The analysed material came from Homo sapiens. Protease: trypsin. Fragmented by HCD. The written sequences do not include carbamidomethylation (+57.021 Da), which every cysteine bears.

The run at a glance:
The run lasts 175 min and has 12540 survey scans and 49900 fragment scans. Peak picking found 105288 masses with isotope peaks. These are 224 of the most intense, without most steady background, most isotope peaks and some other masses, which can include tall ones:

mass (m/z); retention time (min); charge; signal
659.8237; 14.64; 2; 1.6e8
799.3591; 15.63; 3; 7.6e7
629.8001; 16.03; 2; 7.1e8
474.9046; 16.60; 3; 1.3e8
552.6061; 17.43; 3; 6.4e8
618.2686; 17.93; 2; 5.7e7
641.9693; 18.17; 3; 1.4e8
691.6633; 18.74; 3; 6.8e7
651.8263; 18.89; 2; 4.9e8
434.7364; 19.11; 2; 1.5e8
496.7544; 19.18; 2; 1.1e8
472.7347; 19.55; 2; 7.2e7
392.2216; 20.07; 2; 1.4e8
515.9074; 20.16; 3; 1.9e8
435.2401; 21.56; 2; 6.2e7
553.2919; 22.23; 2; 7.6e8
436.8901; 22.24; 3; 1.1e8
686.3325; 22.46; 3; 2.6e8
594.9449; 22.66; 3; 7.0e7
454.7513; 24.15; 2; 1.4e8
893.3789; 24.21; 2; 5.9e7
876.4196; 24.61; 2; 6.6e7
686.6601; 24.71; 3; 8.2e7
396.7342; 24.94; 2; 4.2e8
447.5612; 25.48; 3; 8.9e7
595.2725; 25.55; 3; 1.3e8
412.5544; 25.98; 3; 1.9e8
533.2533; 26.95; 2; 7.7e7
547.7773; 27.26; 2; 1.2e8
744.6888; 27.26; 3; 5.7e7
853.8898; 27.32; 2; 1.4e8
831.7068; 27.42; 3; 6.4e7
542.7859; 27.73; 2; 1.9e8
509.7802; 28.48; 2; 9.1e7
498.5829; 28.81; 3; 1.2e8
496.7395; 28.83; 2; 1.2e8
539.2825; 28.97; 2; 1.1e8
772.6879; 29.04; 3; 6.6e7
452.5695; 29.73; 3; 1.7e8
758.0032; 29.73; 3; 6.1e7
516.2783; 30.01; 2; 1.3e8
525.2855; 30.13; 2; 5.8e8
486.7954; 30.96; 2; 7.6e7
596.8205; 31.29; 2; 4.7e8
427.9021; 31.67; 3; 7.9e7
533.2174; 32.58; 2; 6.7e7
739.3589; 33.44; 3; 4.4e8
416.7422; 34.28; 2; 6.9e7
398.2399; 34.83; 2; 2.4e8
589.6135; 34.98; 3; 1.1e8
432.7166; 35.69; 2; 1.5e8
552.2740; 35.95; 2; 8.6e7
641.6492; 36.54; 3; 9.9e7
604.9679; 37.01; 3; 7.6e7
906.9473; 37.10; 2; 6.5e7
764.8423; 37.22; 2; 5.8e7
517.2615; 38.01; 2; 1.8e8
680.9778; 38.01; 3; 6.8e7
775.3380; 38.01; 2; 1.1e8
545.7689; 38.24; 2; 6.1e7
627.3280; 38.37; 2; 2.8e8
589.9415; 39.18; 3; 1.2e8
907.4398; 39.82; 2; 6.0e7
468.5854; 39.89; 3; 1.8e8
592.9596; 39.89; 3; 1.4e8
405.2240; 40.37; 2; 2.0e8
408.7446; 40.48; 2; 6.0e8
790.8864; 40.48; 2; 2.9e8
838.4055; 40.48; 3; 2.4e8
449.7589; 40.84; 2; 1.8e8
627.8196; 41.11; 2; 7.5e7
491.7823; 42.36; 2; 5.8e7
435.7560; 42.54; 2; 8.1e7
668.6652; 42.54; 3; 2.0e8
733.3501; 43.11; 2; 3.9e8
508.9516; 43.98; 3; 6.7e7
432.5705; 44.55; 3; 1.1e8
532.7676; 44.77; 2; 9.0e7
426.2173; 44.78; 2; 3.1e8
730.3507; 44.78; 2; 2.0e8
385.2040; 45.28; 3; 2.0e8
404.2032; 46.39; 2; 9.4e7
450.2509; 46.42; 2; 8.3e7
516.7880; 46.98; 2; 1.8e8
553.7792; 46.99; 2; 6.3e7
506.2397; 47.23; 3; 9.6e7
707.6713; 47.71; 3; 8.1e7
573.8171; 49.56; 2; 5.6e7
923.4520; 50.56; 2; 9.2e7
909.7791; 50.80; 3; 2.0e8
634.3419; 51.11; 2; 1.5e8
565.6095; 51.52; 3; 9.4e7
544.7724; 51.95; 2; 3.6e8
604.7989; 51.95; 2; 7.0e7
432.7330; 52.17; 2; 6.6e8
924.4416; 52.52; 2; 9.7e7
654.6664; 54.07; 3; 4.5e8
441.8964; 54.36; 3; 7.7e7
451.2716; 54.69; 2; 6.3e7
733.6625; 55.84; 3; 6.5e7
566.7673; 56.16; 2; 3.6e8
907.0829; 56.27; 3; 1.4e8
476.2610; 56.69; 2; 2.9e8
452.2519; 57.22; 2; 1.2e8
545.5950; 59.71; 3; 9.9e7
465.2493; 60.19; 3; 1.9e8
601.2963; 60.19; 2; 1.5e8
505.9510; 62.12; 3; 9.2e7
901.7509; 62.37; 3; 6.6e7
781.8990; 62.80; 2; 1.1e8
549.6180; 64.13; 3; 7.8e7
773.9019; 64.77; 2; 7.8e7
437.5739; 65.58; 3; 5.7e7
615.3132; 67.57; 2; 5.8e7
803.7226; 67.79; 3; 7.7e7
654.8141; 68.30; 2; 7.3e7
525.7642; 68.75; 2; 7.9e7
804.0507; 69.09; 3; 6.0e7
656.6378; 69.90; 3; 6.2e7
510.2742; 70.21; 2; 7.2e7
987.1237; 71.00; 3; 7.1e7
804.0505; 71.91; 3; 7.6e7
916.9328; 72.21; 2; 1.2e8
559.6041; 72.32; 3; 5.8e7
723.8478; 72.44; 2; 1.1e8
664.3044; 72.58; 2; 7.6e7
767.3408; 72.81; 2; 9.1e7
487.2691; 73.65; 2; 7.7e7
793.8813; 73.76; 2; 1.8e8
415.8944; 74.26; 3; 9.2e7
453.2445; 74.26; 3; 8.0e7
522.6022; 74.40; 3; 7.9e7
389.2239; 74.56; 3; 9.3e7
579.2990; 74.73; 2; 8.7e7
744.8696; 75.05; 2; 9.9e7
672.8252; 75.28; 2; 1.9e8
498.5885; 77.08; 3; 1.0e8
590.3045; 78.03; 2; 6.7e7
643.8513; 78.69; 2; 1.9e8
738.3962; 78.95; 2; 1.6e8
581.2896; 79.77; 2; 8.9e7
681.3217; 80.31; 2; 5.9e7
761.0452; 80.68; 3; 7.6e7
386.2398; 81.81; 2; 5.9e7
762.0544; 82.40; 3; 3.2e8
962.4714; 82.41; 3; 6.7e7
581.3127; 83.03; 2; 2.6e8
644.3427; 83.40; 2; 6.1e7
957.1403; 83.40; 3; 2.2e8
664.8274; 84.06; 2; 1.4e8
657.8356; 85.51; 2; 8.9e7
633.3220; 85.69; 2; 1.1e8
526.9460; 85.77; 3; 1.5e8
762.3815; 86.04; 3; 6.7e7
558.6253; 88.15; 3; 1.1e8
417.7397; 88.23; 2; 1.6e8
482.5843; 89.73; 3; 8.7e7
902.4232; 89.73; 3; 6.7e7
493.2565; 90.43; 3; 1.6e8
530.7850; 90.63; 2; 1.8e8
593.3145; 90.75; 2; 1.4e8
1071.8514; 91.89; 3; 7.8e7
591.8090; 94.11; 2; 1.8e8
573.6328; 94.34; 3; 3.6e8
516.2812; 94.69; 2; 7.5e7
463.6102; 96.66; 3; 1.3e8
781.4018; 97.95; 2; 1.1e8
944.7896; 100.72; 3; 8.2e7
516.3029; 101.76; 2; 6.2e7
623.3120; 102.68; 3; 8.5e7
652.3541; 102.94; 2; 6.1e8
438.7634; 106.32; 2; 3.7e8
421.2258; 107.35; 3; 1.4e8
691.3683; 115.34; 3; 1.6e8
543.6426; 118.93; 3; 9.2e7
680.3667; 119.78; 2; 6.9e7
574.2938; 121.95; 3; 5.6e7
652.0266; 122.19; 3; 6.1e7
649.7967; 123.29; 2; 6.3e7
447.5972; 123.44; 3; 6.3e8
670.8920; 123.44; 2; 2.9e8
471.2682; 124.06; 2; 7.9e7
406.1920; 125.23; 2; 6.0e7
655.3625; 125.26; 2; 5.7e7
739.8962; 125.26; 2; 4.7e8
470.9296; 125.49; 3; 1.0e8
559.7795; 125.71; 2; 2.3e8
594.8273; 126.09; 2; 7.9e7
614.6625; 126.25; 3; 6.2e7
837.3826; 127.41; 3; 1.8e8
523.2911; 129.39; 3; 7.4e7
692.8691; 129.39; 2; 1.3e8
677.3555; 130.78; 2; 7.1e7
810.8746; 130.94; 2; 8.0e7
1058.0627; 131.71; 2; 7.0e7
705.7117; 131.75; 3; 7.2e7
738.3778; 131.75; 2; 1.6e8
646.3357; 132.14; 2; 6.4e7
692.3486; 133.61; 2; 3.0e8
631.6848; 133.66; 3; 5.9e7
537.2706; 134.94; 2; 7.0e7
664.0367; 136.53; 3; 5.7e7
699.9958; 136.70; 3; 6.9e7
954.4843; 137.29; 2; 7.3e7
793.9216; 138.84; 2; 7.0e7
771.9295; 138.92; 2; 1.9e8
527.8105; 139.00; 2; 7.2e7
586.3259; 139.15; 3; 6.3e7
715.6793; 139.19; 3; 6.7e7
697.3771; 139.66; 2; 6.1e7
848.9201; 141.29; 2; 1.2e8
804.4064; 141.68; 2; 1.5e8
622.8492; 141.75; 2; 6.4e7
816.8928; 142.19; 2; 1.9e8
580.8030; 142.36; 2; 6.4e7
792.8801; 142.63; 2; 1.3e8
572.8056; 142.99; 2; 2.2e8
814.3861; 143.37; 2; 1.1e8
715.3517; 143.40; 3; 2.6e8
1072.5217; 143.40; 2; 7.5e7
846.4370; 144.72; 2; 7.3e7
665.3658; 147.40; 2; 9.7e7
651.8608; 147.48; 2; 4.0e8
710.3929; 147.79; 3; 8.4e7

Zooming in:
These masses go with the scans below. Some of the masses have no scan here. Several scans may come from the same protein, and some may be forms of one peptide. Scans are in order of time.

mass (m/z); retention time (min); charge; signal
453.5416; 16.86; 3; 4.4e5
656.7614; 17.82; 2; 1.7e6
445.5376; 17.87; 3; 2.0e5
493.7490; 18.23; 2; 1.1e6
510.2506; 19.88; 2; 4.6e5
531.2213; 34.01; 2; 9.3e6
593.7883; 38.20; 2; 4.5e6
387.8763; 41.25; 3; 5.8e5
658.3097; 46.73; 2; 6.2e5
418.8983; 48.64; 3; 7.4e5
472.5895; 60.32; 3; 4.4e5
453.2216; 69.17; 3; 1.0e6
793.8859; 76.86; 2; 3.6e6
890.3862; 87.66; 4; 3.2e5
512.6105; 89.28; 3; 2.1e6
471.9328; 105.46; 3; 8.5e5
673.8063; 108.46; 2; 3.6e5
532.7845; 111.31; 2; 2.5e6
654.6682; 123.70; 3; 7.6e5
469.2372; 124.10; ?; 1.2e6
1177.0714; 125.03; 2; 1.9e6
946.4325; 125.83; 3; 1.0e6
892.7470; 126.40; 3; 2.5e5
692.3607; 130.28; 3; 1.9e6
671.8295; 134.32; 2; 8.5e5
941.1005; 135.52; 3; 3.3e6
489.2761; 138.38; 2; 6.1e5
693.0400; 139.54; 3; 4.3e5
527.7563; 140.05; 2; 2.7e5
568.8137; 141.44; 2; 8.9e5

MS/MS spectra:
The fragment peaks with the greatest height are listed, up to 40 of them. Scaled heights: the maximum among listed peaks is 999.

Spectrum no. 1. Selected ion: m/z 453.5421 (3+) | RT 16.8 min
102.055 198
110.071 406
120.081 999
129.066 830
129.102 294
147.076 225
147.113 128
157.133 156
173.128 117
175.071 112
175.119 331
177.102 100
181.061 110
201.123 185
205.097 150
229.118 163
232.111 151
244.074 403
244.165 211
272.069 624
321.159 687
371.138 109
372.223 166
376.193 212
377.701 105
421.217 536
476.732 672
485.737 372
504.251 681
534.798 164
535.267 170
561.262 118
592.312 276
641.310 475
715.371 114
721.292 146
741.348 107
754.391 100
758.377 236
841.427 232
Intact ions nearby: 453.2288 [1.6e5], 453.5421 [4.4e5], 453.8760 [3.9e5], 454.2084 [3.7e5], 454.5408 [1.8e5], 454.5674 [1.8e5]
Fragment assignments:
- 175.119: y1
- 376.193: y3
- 504.251: y4
- 641.310: y5
- 321.159: y5++
- 754.391: y6
- 377.701: y6++
- 841.427: y7
- 421.217: y7++
- 485.737: y8++
- 535.267: y9++
- 476.732: y8-H2O++
- 272.069: b2-H2O
- 371.138: b3-H2O
- 102.055: a1
- 173.128: SL-CO internal
- 201.123: SL internal
- 229.118: VE internal
- 110.071: immonium H
Interpretation: ECVESLHQNSR (99%)

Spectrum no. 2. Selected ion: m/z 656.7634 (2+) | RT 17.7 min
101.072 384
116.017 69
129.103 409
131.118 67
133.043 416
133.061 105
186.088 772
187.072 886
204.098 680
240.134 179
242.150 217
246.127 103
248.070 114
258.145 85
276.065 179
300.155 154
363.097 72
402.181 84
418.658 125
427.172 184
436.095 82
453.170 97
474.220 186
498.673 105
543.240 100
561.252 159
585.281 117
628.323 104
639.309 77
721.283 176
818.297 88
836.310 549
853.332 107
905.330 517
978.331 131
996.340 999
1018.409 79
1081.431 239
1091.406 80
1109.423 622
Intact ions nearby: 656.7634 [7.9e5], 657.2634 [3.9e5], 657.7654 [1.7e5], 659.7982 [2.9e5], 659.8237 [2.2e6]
Fragment assignments:
- 204.098: y2
- 258.145: b2
- 474.220: b4
- 561.252: b5
- 721.283: b6
- 836.310: b7
- 418.658: b7++
- 996.340: b8
- 498.673: b8++
- 1109.423: b9
- 186.088: y2-H2O
- 187.072: y2-NH3
- 300.155: y3-NH3
- 240.134: b2-H2O
- 543.240: b5-H2O
- 818.297: b7-H2O
- 978.331: b8-H2O
- 1091.406: b9-H2O
- 1081.431: a9
- 242.150: LQ internal
- 248.070: SC internal
- 276.065: CD internal
- 363.097: SCD internal
- 402.181: CLQ internal
- 436.095: CDC internal
- 101.072: immonium Q
- 133.043: immonium C(cam)
Interpretation: KESESCDCLQG (99%)

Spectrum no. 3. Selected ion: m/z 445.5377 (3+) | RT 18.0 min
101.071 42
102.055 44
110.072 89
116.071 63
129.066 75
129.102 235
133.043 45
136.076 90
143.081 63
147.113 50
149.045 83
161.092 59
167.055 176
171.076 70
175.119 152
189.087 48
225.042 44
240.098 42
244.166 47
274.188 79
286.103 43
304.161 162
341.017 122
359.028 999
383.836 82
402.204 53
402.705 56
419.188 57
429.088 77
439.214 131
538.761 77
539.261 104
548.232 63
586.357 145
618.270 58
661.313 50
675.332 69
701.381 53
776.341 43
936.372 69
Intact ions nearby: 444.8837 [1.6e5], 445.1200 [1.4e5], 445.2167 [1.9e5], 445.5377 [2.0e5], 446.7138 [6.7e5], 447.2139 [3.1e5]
Fragment assignments:
- 175.119: y1
- 304.161: y2
- 419.188: y3
- 548.232: y4
- 661.313: y5
- 776.341: y6
- 936.372: y7
- 618.270: y10++
- 129.102: a2
- 102.055: immonium E
- 133.043: immonium C(cam)
Interpretation: VGNKCDLEDER (99%)

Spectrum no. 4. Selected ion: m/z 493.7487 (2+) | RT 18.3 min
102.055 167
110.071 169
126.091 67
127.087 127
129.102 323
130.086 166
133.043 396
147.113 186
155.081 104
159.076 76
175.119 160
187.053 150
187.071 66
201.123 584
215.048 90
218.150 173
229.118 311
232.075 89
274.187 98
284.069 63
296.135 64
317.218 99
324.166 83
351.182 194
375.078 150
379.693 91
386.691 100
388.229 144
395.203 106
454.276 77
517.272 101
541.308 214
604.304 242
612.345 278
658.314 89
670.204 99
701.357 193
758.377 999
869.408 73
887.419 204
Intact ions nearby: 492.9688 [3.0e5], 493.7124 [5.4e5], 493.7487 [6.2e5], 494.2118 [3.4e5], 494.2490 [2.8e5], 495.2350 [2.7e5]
Fragment assignments:
- 175.119: y1
- 274.187: y2
- 388.229: y3
- 517.272: y4
- 604.304: y5
- 701.357: y6
- 351.182: y6++
- 758.377: y7
- 379.693: y7++
- 887.419: y8
- 229.118: b2
- 869.408: y8-H2O
- 201.123: a2
- 127.087: GP-CO internal
- 155.081: GP internal
- 159.076: EG-CO internal
- 187.071: EG internal
- 102.055: immonium E
Interpretation: VEGPSENVR (99%)

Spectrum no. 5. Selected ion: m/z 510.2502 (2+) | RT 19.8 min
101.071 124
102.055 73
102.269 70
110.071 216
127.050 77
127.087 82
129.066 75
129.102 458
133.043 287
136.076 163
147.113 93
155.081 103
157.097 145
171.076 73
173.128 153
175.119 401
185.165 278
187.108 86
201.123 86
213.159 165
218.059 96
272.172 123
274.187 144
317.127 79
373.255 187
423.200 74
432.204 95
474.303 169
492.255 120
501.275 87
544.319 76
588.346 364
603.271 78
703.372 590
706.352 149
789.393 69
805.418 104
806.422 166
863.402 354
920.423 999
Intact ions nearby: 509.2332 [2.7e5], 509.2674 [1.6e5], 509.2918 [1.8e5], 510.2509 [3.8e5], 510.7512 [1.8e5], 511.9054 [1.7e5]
Fragment assignments:
- 175.119: y1
- 274.187: y2
- 373.255: y3
- 474.303: y4
- 588.346: y5
- 703.372: y6
- 863.402: y7
- 432.204: y7++
- 920.423: y8
- 157.097: b2
- 317.127: b3
- 423.200: y7-H2O++
- 129.102: a2
- 173.128: TV-CO internal
- 201.123: TV internal
- 218.059: GC internal
- 133.043: immonium C(cam)
Interpretation: VGCDNTVVR (99%)

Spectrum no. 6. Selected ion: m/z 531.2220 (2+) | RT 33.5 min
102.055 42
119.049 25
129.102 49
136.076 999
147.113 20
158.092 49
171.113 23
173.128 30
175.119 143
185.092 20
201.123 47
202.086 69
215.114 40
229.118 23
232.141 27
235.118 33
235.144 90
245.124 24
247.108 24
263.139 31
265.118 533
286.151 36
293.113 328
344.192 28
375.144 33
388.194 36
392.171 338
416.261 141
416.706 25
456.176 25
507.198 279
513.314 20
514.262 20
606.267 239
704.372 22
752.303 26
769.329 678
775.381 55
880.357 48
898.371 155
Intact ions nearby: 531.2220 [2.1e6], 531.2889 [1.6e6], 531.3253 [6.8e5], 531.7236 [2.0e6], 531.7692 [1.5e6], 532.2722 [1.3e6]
Fragment assignments:
- 175.119: y1
- 232.141: y2
- 392.171: y3
- 507.198: y4
- 606.267: y5
- 769.329: y6
- 898.371: y7
- 293.113: b2
- 456.176: b3
- 158.092: y1-NH3
- 215.114: y2-NH3
- 375.144: y3-NH3
- 752.303: y6-NH3
- 880.357: y7-H2O
- 265.118: a2
- 235.144: YV-CO internal
- 263.139: YV internal
- 136.076: immonium Y
Interpretation: YQ(deam)YVDCGR (99%)

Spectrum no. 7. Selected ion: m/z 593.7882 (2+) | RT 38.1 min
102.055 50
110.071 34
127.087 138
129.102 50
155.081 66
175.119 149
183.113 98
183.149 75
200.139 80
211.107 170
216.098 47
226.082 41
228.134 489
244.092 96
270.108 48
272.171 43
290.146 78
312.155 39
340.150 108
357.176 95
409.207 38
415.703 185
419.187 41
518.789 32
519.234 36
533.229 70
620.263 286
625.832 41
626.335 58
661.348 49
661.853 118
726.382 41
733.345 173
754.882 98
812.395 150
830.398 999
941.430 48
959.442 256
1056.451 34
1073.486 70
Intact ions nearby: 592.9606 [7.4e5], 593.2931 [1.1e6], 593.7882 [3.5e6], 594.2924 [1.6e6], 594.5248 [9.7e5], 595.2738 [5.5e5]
Fragment assignments:
- 175.119: y1
- 290.146: y2
- 419.187: y3
- 533.229: y4
- 620.263: y5
- 733.345: y6
- 830.398: y7
- 415.703: y7++
- 959.442: y8
- 1073.486: y9
- 228.134: b2
- 357.176: b3
- 812.395: y7-H2O
- 941.430: y8-H2O
- 1056.451: y9-NH3
- 211.107: b2-NH3
- 340.150: b3-NH3
- 200.139: a2
- 216.098: NE-CO internal
- 226.082: NE-H2O internal
- 244.092: NE internal
- 102.055: immonium E
Interpretation: LNEPLSNEDR (99%)

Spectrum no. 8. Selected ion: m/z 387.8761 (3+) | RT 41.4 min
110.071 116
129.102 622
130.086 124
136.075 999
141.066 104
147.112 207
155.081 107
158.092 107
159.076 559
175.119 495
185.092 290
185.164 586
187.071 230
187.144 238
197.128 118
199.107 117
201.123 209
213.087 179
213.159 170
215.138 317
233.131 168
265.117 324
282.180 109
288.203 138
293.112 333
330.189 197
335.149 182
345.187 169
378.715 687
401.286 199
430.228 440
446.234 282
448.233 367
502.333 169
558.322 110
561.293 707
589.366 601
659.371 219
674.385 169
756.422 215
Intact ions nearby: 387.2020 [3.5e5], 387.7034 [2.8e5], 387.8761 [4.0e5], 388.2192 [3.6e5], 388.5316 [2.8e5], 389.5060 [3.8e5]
Fragment assignments:
- 147.112: y1
- 430.228: y4
- 558.322: y5
- 659.371: y6
- 330.189: y6++
- 756.422: y7
- 378.715: y7++
- 293.112: b2
- 129.102: y1-H2O
- 130.086: y1-NH3
- 265.117: a2
- 136.075: immonium Y
Interpretation: YEIPTKPGEK (99%)

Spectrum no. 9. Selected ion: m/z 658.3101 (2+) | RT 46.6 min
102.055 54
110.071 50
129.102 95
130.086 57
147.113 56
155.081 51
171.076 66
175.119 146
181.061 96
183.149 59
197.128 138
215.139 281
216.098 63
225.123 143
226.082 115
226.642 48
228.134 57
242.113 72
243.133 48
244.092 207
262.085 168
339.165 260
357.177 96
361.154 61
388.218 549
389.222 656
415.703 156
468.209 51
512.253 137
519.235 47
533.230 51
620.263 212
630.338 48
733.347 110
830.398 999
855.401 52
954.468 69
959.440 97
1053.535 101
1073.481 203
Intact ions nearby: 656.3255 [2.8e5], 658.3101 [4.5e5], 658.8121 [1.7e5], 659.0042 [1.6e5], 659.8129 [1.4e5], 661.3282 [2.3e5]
Against scan 7, this peptide measures about 129.04 Da heavier. Recurring here: scan 7's y1, y4, y5, y6, y7, y7++, y8 and y9. Moved by the same mass: scan 7's b2 to 357.177 (b3 here).
Fragment assignments:
- 175.119: y1
- 533.230: y4
- 620.263: y5
- 733.347: y6
- 830.398: y7
- 415.703: y7++
- 959.440: y8
- 1073.481: y9
- 243.133: b2
- 357.177: b3
- 225.123: b2-H2O
- 339.165: b3-H2O
- 468.209: b4-H2O
- 102.055: a1
- 215.139: a2
- 216.098: NE-CO internal
- 226.082: NE-H2O internal
- 228.134: LN internal
- 244.092: NE internal
Interpretation: ELNEPLSNEDR (99%)

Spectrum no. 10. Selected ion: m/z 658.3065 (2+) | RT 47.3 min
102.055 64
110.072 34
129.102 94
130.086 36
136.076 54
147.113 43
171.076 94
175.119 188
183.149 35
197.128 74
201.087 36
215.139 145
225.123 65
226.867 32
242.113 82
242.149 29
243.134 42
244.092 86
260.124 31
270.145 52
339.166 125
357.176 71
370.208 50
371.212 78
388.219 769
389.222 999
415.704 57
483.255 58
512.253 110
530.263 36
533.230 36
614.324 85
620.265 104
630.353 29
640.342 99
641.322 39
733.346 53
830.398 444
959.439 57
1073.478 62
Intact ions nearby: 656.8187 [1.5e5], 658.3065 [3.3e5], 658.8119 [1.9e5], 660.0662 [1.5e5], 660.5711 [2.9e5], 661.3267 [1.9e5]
The same precursor as scan 9. The peaks in common include that scan's y1, y4, y5, y6, y7, y7++, y8 and y9.
Fragment assignments:
- 175.119: y1
- 533.230: y4
- 620.265: y5
- 733.346: y6
- 830.398: y7
- 415.704: y7++
- 959.439: y8
- 1073.478: y9
- 243.134: b2
- 357.176: b3
- 225.123: b2-H2O
- 339.166: b3-H2O
- 102.055: a1
- 215.139: a2
Interpretation: ELNEPLSNEDR (99%)

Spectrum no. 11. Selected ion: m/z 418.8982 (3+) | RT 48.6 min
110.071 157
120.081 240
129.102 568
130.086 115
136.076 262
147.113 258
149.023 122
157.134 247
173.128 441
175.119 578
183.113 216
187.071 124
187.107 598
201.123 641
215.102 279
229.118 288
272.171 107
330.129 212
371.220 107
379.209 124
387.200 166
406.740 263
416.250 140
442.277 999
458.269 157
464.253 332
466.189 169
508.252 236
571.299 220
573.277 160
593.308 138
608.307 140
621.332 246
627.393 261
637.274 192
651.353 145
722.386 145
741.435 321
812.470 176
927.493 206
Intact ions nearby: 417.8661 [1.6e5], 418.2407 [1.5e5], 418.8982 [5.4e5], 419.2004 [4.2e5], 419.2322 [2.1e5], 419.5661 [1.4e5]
Fragment assignments:
- 175.119: y1
- 442.277: y4
- 627.393: y6
- 741.435: y7
- 371.220: y7++
- 812.470: y8
- 406.740: y8++
- 927.493: y9
- 464.253: y9++
- 571.299: y11++
- 229.118: b2
- 201.123: a2
- 187.071: DA internal
- 187.107: DV-CO internal
- 215.102: DV internal
- 330.129: DVD internal
Interpretation: LDVDANGKPLGR (99%)

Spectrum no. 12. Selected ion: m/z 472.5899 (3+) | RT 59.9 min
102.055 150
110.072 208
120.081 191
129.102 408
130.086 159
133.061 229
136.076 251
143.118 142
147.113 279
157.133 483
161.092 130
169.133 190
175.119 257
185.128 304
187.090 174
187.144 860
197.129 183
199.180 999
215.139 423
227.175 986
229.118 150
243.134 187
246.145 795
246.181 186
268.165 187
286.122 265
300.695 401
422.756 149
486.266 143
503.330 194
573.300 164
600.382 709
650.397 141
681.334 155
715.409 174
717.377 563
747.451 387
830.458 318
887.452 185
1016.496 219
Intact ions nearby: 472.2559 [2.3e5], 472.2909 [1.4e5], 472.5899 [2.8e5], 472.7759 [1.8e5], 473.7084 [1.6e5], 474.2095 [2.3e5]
Fragment assignments:
- 147.113: y1
- 503.330: y4
- 600.382: y5
- 300.695: y5++
- 715.409: y6
- 887.452: y8
- 1016.496: y9
- 185.128: b2
- 129.102: y1-H2O
- 130.086: y1-NH3
- 268.165: b3-H2O
- 157.133: a2
- 102.055: immonium E
Interpretation: LATLEGDDPSLRK via the M+1 peak (99%)

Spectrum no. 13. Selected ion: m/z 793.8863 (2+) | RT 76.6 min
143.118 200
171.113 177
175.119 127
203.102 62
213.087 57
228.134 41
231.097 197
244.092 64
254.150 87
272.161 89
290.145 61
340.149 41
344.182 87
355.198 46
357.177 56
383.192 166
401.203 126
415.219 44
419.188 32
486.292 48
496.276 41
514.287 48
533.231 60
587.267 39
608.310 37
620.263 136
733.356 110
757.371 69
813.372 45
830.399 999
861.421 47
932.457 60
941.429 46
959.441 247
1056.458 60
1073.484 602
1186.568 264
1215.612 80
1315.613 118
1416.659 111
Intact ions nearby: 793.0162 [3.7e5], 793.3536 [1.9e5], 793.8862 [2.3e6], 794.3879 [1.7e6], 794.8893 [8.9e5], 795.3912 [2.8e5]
Relative to scan 9, the neutral mass is about 271.15 Da heavier. Recurring here: that scan's y1, y4, y5, y7, y8 and y9. Shifted by that mass: that scan's b2 to 514.287 (b5 here).
Fragment assignments:
- 175.119: y1
- 290.145: y2
- 419.188: y3
- 533.231: y4
- 620.263: y5
- 830.399: y7
- 959.441: y8
- 1073.484: y9
- 1186.568: y10
- 1315.613: y11
- 1416.659: y12
- 171.113: b2
- 272.161: b3
- 401.203: b4
- 514.287: b5
- 757.371: b7
- 813.372: y7-NH3
- 941.429: y8-H2O
- 1056.458: y9-NH3
- 254.150: b3-H2O
- 383.192: b4-H2O
- 496.276: b5-H2O
- 143.118: a2
- 486.292: a5
- 203.102: TE-CO internal
- 213.087: TE-H2O internal
- 228.134: LN internal
- 231.097: TE internal
- 244.092: NE internal
- 344.182: TEL internal
- 357.177: ELN internal
Interpretation: AVTELNEPLSNEDR (99%)

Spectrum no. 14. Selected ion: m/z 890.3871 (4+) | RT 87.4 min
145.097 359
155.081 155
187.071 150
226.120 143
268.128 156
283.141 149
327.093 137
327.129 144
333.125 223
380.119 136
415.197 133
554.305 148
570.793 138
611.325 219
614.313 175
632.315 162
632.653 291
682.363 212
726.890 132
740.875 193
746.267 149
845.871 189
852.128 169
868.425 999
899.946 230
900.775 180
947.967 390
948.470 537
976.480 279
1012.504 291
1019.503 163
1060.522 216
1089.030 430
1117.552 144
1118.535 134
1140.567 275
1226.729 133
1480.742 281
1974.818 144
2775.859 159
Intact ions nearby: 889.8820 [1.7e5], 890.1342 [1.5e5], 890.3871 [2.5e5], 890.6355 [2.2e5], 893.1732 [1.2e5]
Fragment assignments: none made
Interpretation: no confident match

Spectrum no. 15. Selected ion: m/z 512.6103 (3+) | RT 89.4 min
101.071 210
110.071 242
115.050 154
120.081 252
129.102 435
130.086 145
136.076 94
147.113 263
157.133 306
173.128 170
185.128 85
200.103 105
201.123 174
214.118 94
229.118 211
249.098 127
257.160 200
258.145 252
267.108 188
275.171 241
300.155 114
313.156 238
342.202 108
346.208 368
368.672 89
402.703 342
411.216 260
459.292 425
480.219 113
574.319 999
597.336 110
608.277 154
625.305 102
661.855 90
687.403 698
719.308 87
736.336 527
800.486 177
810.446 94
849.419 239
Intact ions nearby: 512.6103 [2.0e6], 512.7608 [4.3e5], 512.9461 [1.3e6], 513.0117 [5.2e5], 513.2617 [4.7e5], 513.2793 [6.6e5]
Fragment assignments:
- 147.113: y1
- 275.171: y2
- 346.208: y3
- 459.292: y4
- 574.319: y5
- 687.403: y6
- 800.486: y7
- 597.336: y10++
- 661.855: y11++
- 115.050: b2
- 214.118: b3
- 480.219: b5
- 608.277: b6
- 736.336: b7
- 368.672: b7++
- 849.419: b8
- 129.102: y1-H2O
- 130.086: y1-NH3
- 257.160: y2-H2O
- 258.145: y2-NH3
- 719.308: b7-NH3
- 157.133: LA-CO internal
- 185.128: LA internal
- 200.103: AQ internal
- 201.123: VE-CO internal
- 229.118: VE internal
- 249.098: EH-H2O internal
- 267.108: EH internal
- 300.155: DLA internal
- 342.202: LLD internal
- 101.071: immonium Q
- 110.071: immonium H
Interpretation: GGVEHQQLLDLAQK (99%)

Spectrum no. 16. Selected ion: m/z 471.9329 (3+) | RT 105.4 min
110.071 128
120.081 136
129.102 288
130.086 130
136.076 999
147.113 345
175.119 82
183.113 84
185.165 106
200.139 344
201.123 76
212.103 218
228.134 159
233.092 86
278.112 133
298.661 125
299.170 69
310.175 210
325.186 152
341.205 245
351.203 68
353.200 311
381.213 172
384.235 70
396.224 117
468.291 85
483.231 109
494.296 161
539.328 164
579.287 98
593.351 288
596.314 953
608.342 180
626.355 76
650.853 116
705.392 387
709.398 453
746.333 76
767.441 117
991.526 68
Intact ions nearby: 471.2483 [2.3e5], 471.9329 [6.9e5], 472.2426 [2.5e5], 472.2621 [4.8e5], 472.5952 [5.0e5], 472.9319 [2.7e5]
Fragment assignments:
- 147.113: y1
- 310.175: y2
- 381.213: y3
- 494.296: y4
- 608.342: y5
- 705.392: y6
- 353.200: y6++
- 396.224: y10+++
- 650.853: y11++
- 228.134: b2
- 384.235: b3
- 596.314: b5
- 298.661: b5++
- 709.398: b6
- 129.102: y1-H2O
- 130.086: y1-NH3
- 579.287: b5-NH3
- 200.139: a2
- 212.103: PN internal
- 299.170: NLA internal
- 325.186: LPN internal
- 483.231: NRPD internal
- 136.076: immonium Y
Interpretation: LNRPDLPNLAYK (99%)

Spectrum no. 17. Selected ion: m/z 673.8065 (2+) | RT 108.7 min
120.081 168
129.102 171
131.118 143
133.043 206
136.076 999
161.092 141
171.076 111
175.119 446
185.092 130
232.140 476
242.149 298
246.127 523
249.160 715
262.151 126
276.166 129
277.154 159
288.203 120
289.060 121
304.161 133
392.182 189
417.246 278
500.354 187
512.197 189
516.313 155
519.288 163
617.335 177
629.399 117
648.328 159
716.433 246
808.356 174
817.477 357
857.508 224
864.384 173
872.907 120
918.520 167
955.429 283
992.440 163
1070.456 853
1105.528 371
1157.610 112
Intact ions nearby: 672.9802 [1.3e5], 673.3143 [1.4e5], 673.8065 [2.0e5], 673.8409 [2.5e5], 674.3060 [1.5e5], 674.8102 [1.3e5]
Fragment assignments:
- 175.119: y1
- 262.151: y2
- 519.288: y5
- 648.328: y6
- 808.356: y7
- 955.429: y8
- 1070.456: y9
- 277.154: b2
- 392.182: b3
- 249.160: a2
- 120.081: immonium F
- 133.043: immonium C(cam)
- 136.076: immonium Y
Interpretation: YIDFCESGLSR (99%)

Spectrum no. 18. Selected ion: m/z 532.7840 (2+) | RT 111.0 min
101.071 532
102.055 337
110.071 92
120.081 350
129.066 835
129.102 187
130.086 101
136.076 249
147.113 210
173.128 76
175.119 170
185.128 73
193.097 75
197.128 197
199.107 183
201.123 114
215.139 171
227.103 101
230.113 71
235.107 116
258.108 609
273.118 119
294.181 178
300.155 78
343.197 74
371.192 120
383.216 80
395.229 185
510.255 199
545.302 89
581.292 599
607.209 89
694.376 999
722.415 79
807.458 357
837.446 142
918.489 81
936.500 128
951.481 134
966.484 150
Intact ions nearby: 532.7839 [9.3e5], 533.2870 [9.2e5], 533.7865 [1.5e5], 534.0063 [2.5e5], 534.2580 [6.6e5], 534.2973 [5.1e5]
Fragment assignments:
- 147.113: y1
- 294.181: y2
- 395.229: y3
- 510.255: y4
- 581.292: y5
- 694.376: y6
- 807.458: y7
- 936.500: y8
- 129.066: b2
- 258.108: b3
- 371.192: b4
- 129.102: y1-H2O
- 130.086: y1-NH3
- 918.489: y8-H2O
- 101.071: a2
- 230.113: a3
- 343.197: a4
- 185.128: LA internal
- 300.155: LAD internal
- 102.055: immonium E
- 120.081: immonium F
Interpretation: GAEILADTFK (99%)

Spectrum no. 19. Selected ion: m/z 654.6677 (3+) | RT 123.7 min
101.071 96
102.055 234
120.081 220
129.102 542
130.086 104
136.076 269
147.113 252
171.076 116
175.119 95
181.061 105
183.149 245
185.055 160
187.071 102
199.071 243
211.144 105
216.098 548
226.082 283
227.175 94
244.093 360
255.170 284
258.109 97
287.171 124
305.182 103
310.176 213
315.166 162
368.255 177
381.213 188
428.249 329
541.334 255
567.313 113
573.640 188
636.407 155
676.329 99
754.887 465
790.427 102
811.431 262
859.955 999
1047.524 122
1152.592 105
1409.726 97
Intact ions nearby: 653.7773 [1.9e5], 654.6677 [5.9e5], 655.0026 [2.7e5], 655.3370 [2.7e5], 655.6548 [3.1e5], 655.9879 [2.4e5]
Fragment assignments:
- 147.113: y1
- 310.176: y2
- 381.213: y3
- 567.313: y5
- 754.887: y13++
- 811.431: y14++
- 859.955: y15++
- 573.640: y15+++
- 244.093: b2
- 129.102: y1-H2O
- 130.086: y1-NH3
- 226.082: b2-H2O
- 216.098: a2
- 183.149: PL-CO internal
- 211.144: PL internal
- 227.175: LL internal
- 315.166: LSN internal
- 428.249: NLLS internal
- 102.055: immonium E
- 136.076: immonium Y
Interpretation: NEPLSNEDRNLLSVAYK (90%)

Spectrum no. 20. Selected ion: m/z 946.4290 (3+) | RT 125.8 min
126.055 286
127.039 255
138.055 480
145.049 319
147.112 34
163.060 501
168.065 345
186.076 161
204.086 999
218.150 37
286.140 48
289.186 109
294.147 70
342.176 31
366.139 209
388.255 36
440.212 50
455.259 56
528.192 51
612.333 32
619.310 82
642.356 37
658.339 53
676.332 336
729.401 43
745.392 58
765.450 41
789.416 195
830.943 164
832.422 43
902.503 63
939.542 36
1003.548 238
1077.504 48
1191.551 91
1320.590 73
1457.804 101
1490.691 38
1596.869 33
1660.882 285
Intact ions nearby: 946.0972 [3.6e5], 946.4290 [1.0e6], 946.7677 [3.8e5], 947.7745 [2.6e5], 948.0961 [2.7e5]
Fragment assignments:
- 147.112: y1
- 294.147: y2
- 619.310: y5
- 676.332: y6
- 789.416: y7
- 902.503: y8
- 1003.548: y9
- 342.176: b3
- 455.259: b4
- 612.333: y6-CH4SO
- 765.450: b7-NH3
- 138.055: HexNAc fragment oxonium
- 168.065: HexNAc-2H2O oxonium
- 186.076: HexNAc-H2O oxonium
- 204.086: HexNAc oxonium
- 366.139: HexHexNAc oxonium
- 528.192: Hex2HexNAc oxonium
- 729.401: Y0++
- 830.943: Y1++
- 1457.804: Y0
- 1660.882: Y1
Interpretation: LNN(HexNAc2Hex6)ITIIGPLDM(ox)K via the M+1 peak (90%)

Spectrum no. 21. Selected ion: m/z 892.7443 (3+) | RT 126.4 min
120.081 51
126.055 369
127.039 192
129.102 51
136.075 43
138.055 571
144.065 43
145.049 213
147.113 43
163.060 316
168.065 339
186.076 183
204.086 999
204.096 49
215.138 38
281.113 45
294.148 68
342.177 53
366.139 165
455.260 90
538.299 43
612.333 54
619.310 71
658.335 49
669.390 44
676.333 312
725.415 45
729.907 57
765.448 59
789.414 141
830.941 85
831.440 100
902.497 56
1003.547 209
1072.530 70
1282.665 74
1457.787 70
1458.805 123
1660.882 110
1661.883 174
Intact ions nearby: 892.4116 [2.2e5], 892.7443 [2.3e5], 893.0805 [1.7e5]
Fragment assignments: none made
Interpretation: not identified

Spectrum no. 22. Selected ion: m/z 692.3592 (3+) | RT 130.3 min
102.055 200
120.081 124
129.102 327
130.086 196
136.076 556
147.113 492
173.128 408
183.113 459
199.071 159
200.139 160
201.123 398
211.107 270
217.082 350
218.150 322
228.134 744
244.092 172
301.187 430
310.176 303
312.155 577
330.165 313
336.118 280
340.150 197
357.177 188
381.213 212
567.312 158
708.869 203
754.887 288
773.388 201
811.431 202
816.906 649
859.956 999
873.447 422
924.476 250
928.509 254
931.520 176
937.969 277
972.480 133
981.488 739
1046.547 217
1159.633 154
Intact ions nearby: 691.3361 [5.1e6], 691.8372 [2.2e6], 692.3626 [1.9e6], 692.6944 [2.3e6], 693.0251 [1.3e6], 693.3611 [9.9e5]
Relative to scan 19, this peptide measures about 113.07 Da heavier. The peaks in common include scan 19's y1, y2, y3, y14++ and y15++. Moved by the same mass: that scan's b2 to 357.177 (b3 here).
Fragment assignments:
- 147.113: y1
- 310.176: y2
- 381.213: y3
- 811.431: y14++
- 859.956: y15++
- 924.476: y16++
- 228.134: b2
- 357.177: b3
- 567.312: b5
- 754.887: b13++
- 129.102: y1-H2O
- 130.086: y1-NH3
- 211.107: b2-NH3
- 340.150: b3-NH3
- 200.139: a2
- 173.128: LS-CO internal
- 183.113: LS-H2O internal
- 201.123: LS internal
- 244.092: NE internal
- 102.055: immonium E
- 136.076: immonium Y
Interpretation: LNEPLSNEDRNLLSVAYK (90%)

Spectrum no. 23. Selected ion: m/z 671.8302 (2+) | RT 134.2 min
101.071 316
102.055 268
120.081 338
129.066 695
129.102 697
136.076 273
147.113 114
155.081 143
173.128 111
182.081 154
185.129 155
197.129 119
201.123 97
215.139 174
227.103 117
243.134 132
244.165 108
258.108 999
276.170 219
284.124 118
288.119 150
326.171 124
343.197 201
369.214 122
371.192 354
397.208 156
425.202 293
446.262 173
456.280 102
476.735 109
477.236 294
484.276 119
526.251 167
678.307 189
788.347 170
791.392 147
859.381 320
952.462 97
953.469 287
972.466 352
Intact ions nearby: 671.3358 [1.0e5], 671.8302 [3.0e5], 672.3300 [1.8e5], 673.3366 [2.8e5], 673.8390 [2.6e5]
Against scan 18, the neutral mass is about 278.09 Da heavier. Shared peaks include scan 18's b2, b3 and b4. Moved by the same mass: scan 18's y1 to 425.202 (y3 here), y4 to 788.347 (y6 here), y5 to 859.381 (y7 here), y6 to 972.466 (y8 here).
Fragment assignments:
- 182.081: y1
- 425.202: y3
- 788.347: y6
- 859.381: y7
- 972.466: y8
- 129.066: b2
- 258.108: b3
- 371.192: b4
- 484.276: b5
- 101.071: a2
- 343.197: a4
- 456.280: a5
- 185.129: LA internal
- 215.139: EI-CO internal
- 243.134: EI internal
- 276.170: FK internal
- 288.119: ADT internal
- 102.055: immonium E
- 120.081: immonium F
- 136.076: immonium Y
Interpretation: GAEILADTFKDY (99%)

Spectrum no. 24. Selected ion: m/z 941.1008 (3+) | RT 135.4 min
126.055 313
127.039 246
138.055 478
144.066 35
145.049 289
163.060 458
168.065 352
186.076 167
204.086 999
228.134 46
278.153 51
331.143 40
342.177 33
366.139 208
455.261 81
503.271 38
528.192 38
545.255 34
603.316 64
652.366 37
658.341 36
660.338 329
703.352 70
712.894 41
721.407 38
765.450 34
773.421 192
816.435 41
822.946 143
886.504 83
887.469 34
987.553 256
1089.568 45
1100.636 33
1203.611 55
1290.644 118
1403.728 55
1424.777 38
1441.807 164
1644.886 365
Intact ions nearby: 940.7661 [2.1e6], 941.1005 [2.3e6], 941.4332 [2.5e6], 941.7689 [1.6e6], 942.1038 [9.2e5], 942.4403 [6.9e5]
Fragment assignments:
- 278.153: y2
- 603.316: y5
- 660.338: y6
- 773.421: y7
- 886.504: y8
- 987.553: y9
- 1100.636: y10
- 228.134: b2
- 342.177: b3
- 455.261: b4
- 652.366: b6-NH3
- 765.450: b7-NH3
- 138.055: HexNAc fragment oxonium
- 144.066: HexNAc fragment oxonium
- 168.065: HexNAc-2H2O oxonium
- 186.076: HexNAc-H2O oxonium
- 204.086: HexNAc oxonium
- 366.139: HexHexNAc oxonium
- 528.192: Hex2HexNAc oxonium
- 721.407: Y0++
- 822.946: Y1++
- 1441.807: Y0
- 1644.886: Y1
Interpretation: LNN(HexNAc2Hex6)ITIIGPLDMK via the M+1 peak (90%)

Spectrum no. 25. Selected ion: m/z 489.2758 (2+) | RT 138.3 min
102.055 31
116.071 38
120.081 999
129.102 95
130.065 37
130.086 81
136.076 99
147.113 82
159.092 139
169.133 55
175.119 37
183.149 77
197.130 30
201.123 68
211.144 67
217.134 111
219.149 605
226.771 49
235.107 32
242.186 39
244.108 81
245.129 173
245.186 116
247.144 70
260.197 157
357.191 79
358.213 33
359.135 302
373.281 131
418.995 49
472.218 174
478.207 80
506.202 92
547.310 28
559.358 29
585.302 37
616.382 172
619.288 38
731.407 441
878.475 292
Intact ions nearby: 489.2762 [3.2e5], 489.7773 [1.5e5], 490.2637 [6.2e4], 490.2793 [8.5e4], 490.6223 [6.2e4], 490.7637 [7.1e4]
Fragment assignments:
- 147.113: y1
- 260.197: y2
- 373.281: y3
- 559.358: y4
- 616.382: y5
- 731.407: y6
- 878.475: y7
- 247.144: b2
- 129.102: y1-H2O
- 130.086: y1-NH3
- 242.186: y2-H2O
- 219.149: a2
- 244.108: GW internal
- 357.191: GWI internal
- 359.135: DGW internal
- 472.218: DGWI internal
- 506.202: FDGW internal
- 120.081: immonium F
- 159.092: immonium W
Interpretation: VFDGWILK (99%)

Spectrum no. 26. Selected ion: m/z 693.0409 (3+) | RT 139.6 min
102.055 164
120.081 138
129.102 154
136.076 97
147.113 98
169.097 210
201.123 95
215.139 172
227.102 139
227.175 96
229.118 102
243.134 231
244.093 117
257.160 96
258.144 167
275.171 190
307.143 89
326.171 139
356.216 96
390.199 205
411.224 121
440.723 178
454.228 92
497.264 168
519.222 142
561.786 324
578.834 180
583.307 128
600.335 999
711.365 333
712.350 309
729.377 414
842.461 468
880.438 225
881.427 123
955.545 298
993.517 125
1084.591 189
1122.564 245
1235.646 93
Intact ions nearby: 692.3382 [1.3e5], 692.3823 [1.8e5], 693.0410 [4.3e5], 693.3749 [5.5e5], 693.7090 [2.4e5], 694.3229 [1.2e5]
Fragment assignments:
- 147.113: y1
- 275.171: y2
- 390.199: y3
- 600.335: y5
- 729.377: y6
- 842.461: y7
- 955.545: y8
- 1084.591: y9
- 227.102: b2
- 583.307: b5
- 712.350: b6
- 880.438: b8
- 440.723: b8++
- 993.517: b9
- 497.264: b9++
- 1122.564: b10
- 561.786: b10++
- 1235.646: b11
- 129.102: y1-H2O
- 257.160: y2-H2O
- 258.144: y2-NH3
- 711.365: y6-H2O
- 169.097: b3-H2O++
- 201.123: EV-CO internal
- 215.139: LE-CO internal
- 227.175: LL internal
- 229.118: EV internal
- 243.134: LE internal
- 244.093: DQ internal
- 326.171: VEP internal
- 356.216: LEL internal
- 411.224: EPAL internal
- 454.228: PIDQ internal
- 102.055: immonium E
Interpretation: PEKEVEPALELLEPIDQK (99%)

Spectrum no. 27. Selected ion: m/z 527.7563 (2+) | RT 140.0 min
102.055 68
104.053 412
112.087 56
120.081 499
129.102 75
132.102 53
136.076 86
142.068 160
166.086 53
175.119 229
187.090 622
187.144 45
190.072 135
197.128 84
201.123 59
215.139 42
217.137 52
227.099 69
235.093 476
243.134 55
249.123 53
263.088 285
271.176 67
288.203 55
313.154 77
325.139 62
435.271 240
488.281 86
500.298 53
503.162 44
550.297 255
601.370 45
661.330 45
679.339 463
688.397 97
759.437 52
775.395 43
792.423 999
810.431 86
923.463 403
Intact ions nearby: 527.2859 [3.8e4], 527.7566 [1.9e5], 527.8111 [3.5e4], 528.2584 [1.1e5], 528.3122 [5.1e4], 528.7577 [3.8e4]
Fragment assignments:
- 175.119: y1
- 288.203: y2
- 435.271: y3
- 550.297: y4
- 679.339: y5
- 792.423: y6
- 923.463: y7
- 263.088: b2
- 271.176: y2-NH3
- 661.330: y5-H2O
- 775.395: y6-NH3
- 235.093: a2
- 215.139: LE-CO internal
- 243.134: LE internal
- 102.055: immonium E
- 104.053: immonium M
- 112.087: immonium R-NH3
- 120.081: immonium F
Interpretation: MMLEDFIR (99%)

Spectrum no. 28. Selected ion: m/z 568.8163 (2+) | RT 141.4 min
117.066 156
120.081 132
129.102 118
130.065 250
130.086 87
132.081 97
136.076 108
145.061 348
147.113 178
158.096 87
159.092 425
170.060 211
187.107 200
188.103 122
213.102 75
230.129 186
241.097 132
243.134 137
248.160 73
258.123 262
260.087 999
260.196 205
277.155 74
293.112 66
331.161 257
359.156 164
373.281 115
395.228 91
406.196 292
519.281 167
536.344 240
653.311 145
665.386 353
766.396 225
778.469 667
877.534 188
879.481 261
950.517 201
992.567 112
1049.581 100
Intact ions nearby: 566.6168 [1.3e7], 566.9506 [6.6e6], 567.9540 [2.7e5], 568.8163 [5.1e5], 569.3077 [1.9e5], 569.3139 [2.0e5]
Fragment assignments:
- 147.113: y1
- 260.196: y2
- 373.281: y3
- 536.344: y4
- 665.386: y5
- 778.469: y6
- 877.534: y7
- 992.567: y8
- 1049.581: y9
- 145.061: b2
- 260.087: b3
- 359.156: b4
- 129.102: y1-H2O
- 130.086: y1-NH3
- 117.066: a2
- 331.161: a4
- 243.134: IE internal
- 277.155: YL internal
- 293.112: EY internal
- 406.196: IEY internal
- 519.281: IEYL internal
- 136.076: immonium Y
Interpretation: SGDVIEYLLK (90%)
Likely also present: WAIIEEFTK (2+, m/z 568.80): y2 248.160, b2 258.123, y3 395.228, y5 653.311, y6 766.396, y7 879.481, y8 950.517

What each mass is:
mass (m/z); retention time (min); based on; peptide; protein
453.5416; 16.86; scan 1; ECVESLHQNSR; SGSM2
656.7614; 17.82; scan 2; KESESCDCLQG; TUBB2A (or a close relative)
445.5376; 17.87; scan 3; VGNKCDLEDER; RAP1A (or a close relative)
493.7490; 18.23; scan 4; VEGPSENVR; UQCRC1
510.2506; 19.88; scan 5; VGCDNTVVR; CRHBP
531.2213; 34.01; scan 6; YQ(deam)YVDCGR; TMEM106B
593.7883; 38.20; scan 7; LNEPLSNEDR; YWHAH
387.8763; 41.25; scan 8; YEIPTKPGEK; VARS2
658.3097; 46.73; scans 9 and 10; ELNEPLSNEDR; YWHAH
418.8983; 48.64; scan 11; LDVDANGKPLGR; PPIF
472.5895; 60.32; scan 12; LATLEGDDPSLRK via the M+1 peak; PSD2
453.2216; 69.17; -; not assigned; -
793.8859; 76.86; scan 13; AVTELNEPLSNEDR; YWHAH
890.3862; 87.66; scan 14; not assigned; -
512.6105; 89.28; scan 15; GGVEHQQLLDLAQK; UQCRC1
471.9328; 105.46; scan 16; LNRPDLPNLAYK; ABHD10
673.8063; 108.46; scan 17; YIDFCESGLSR; CRHBP
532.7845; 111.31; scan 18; GAEILADTFK; DDAH1
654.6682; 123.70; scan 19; NEPLSNEDRNLLSVAYK; YWHAH
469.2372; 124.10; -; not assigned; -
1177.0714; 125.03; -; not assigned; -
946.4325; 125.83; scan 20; LNN(HexNAc2Hex6)ITIIGPLDM(ox)K via the M+1 peak; TMEM106B
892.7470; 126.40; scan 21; not assigned; -
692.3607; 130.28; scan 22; LNEPLSNEDRNLLSVAYK; YWHAH
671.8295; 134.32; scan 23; GAEILADTFKDY; DDAH1
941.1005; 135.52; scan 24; LNN(HexNAc2Hex6)ITIIGPLDMK via the M+1 peak; TMEM106B
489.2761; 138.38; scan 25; VFDGWILK; CRHBP
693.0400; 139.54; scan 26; PEKEVEPALELLEPIDQK; GDI1
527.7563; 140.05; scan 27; MMLEDFIR; IQSEC3
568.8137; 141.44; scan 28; SGDVIEYLLK; VARS2

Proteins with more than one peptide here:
- Scans 4 and 15: 2 peptides of Cytochrome b-c1 complex subunit 1, mitochondrial (UQCRC1, P31930). These scans cover residues 201-209 and 235-248 of its 480 residues.
- Scans 5, 17 and 25: 3 peptides of Corticotropin-releasing factor-binding protein (CRHBP, P24387). These scans cover residues 112-119, 137-147 and 275-283 of its 322 residues.
- Scans 6, 20 and 24: 2 peptides of Transmembrane protein 106B (TMEM106B, Q9NUM4). These scans cover residues 181-193 and 248-255 of its 274 residues.
- Scans 7, 9, 10, 13, 19 and 22: 5 peptides of 14-3-3 protein eta (YWHAH, Q04917). These scans cover residues 29-50 of its 246 residues.
- Scans 8 and 28: 2 peptides of Valine--tRNA ligase, mitochondrial (VARS2, Q5ST30). These scans cover residues 84-93 and 468-477 of its 1063 residues.
- Scans 18 and 23: 2 peptides of N(G),N(G)-dimethylarginine dimethylaminohydrolase 1 (DDAH1, O94760). These scans cover residues 150-161 of its 285 residues.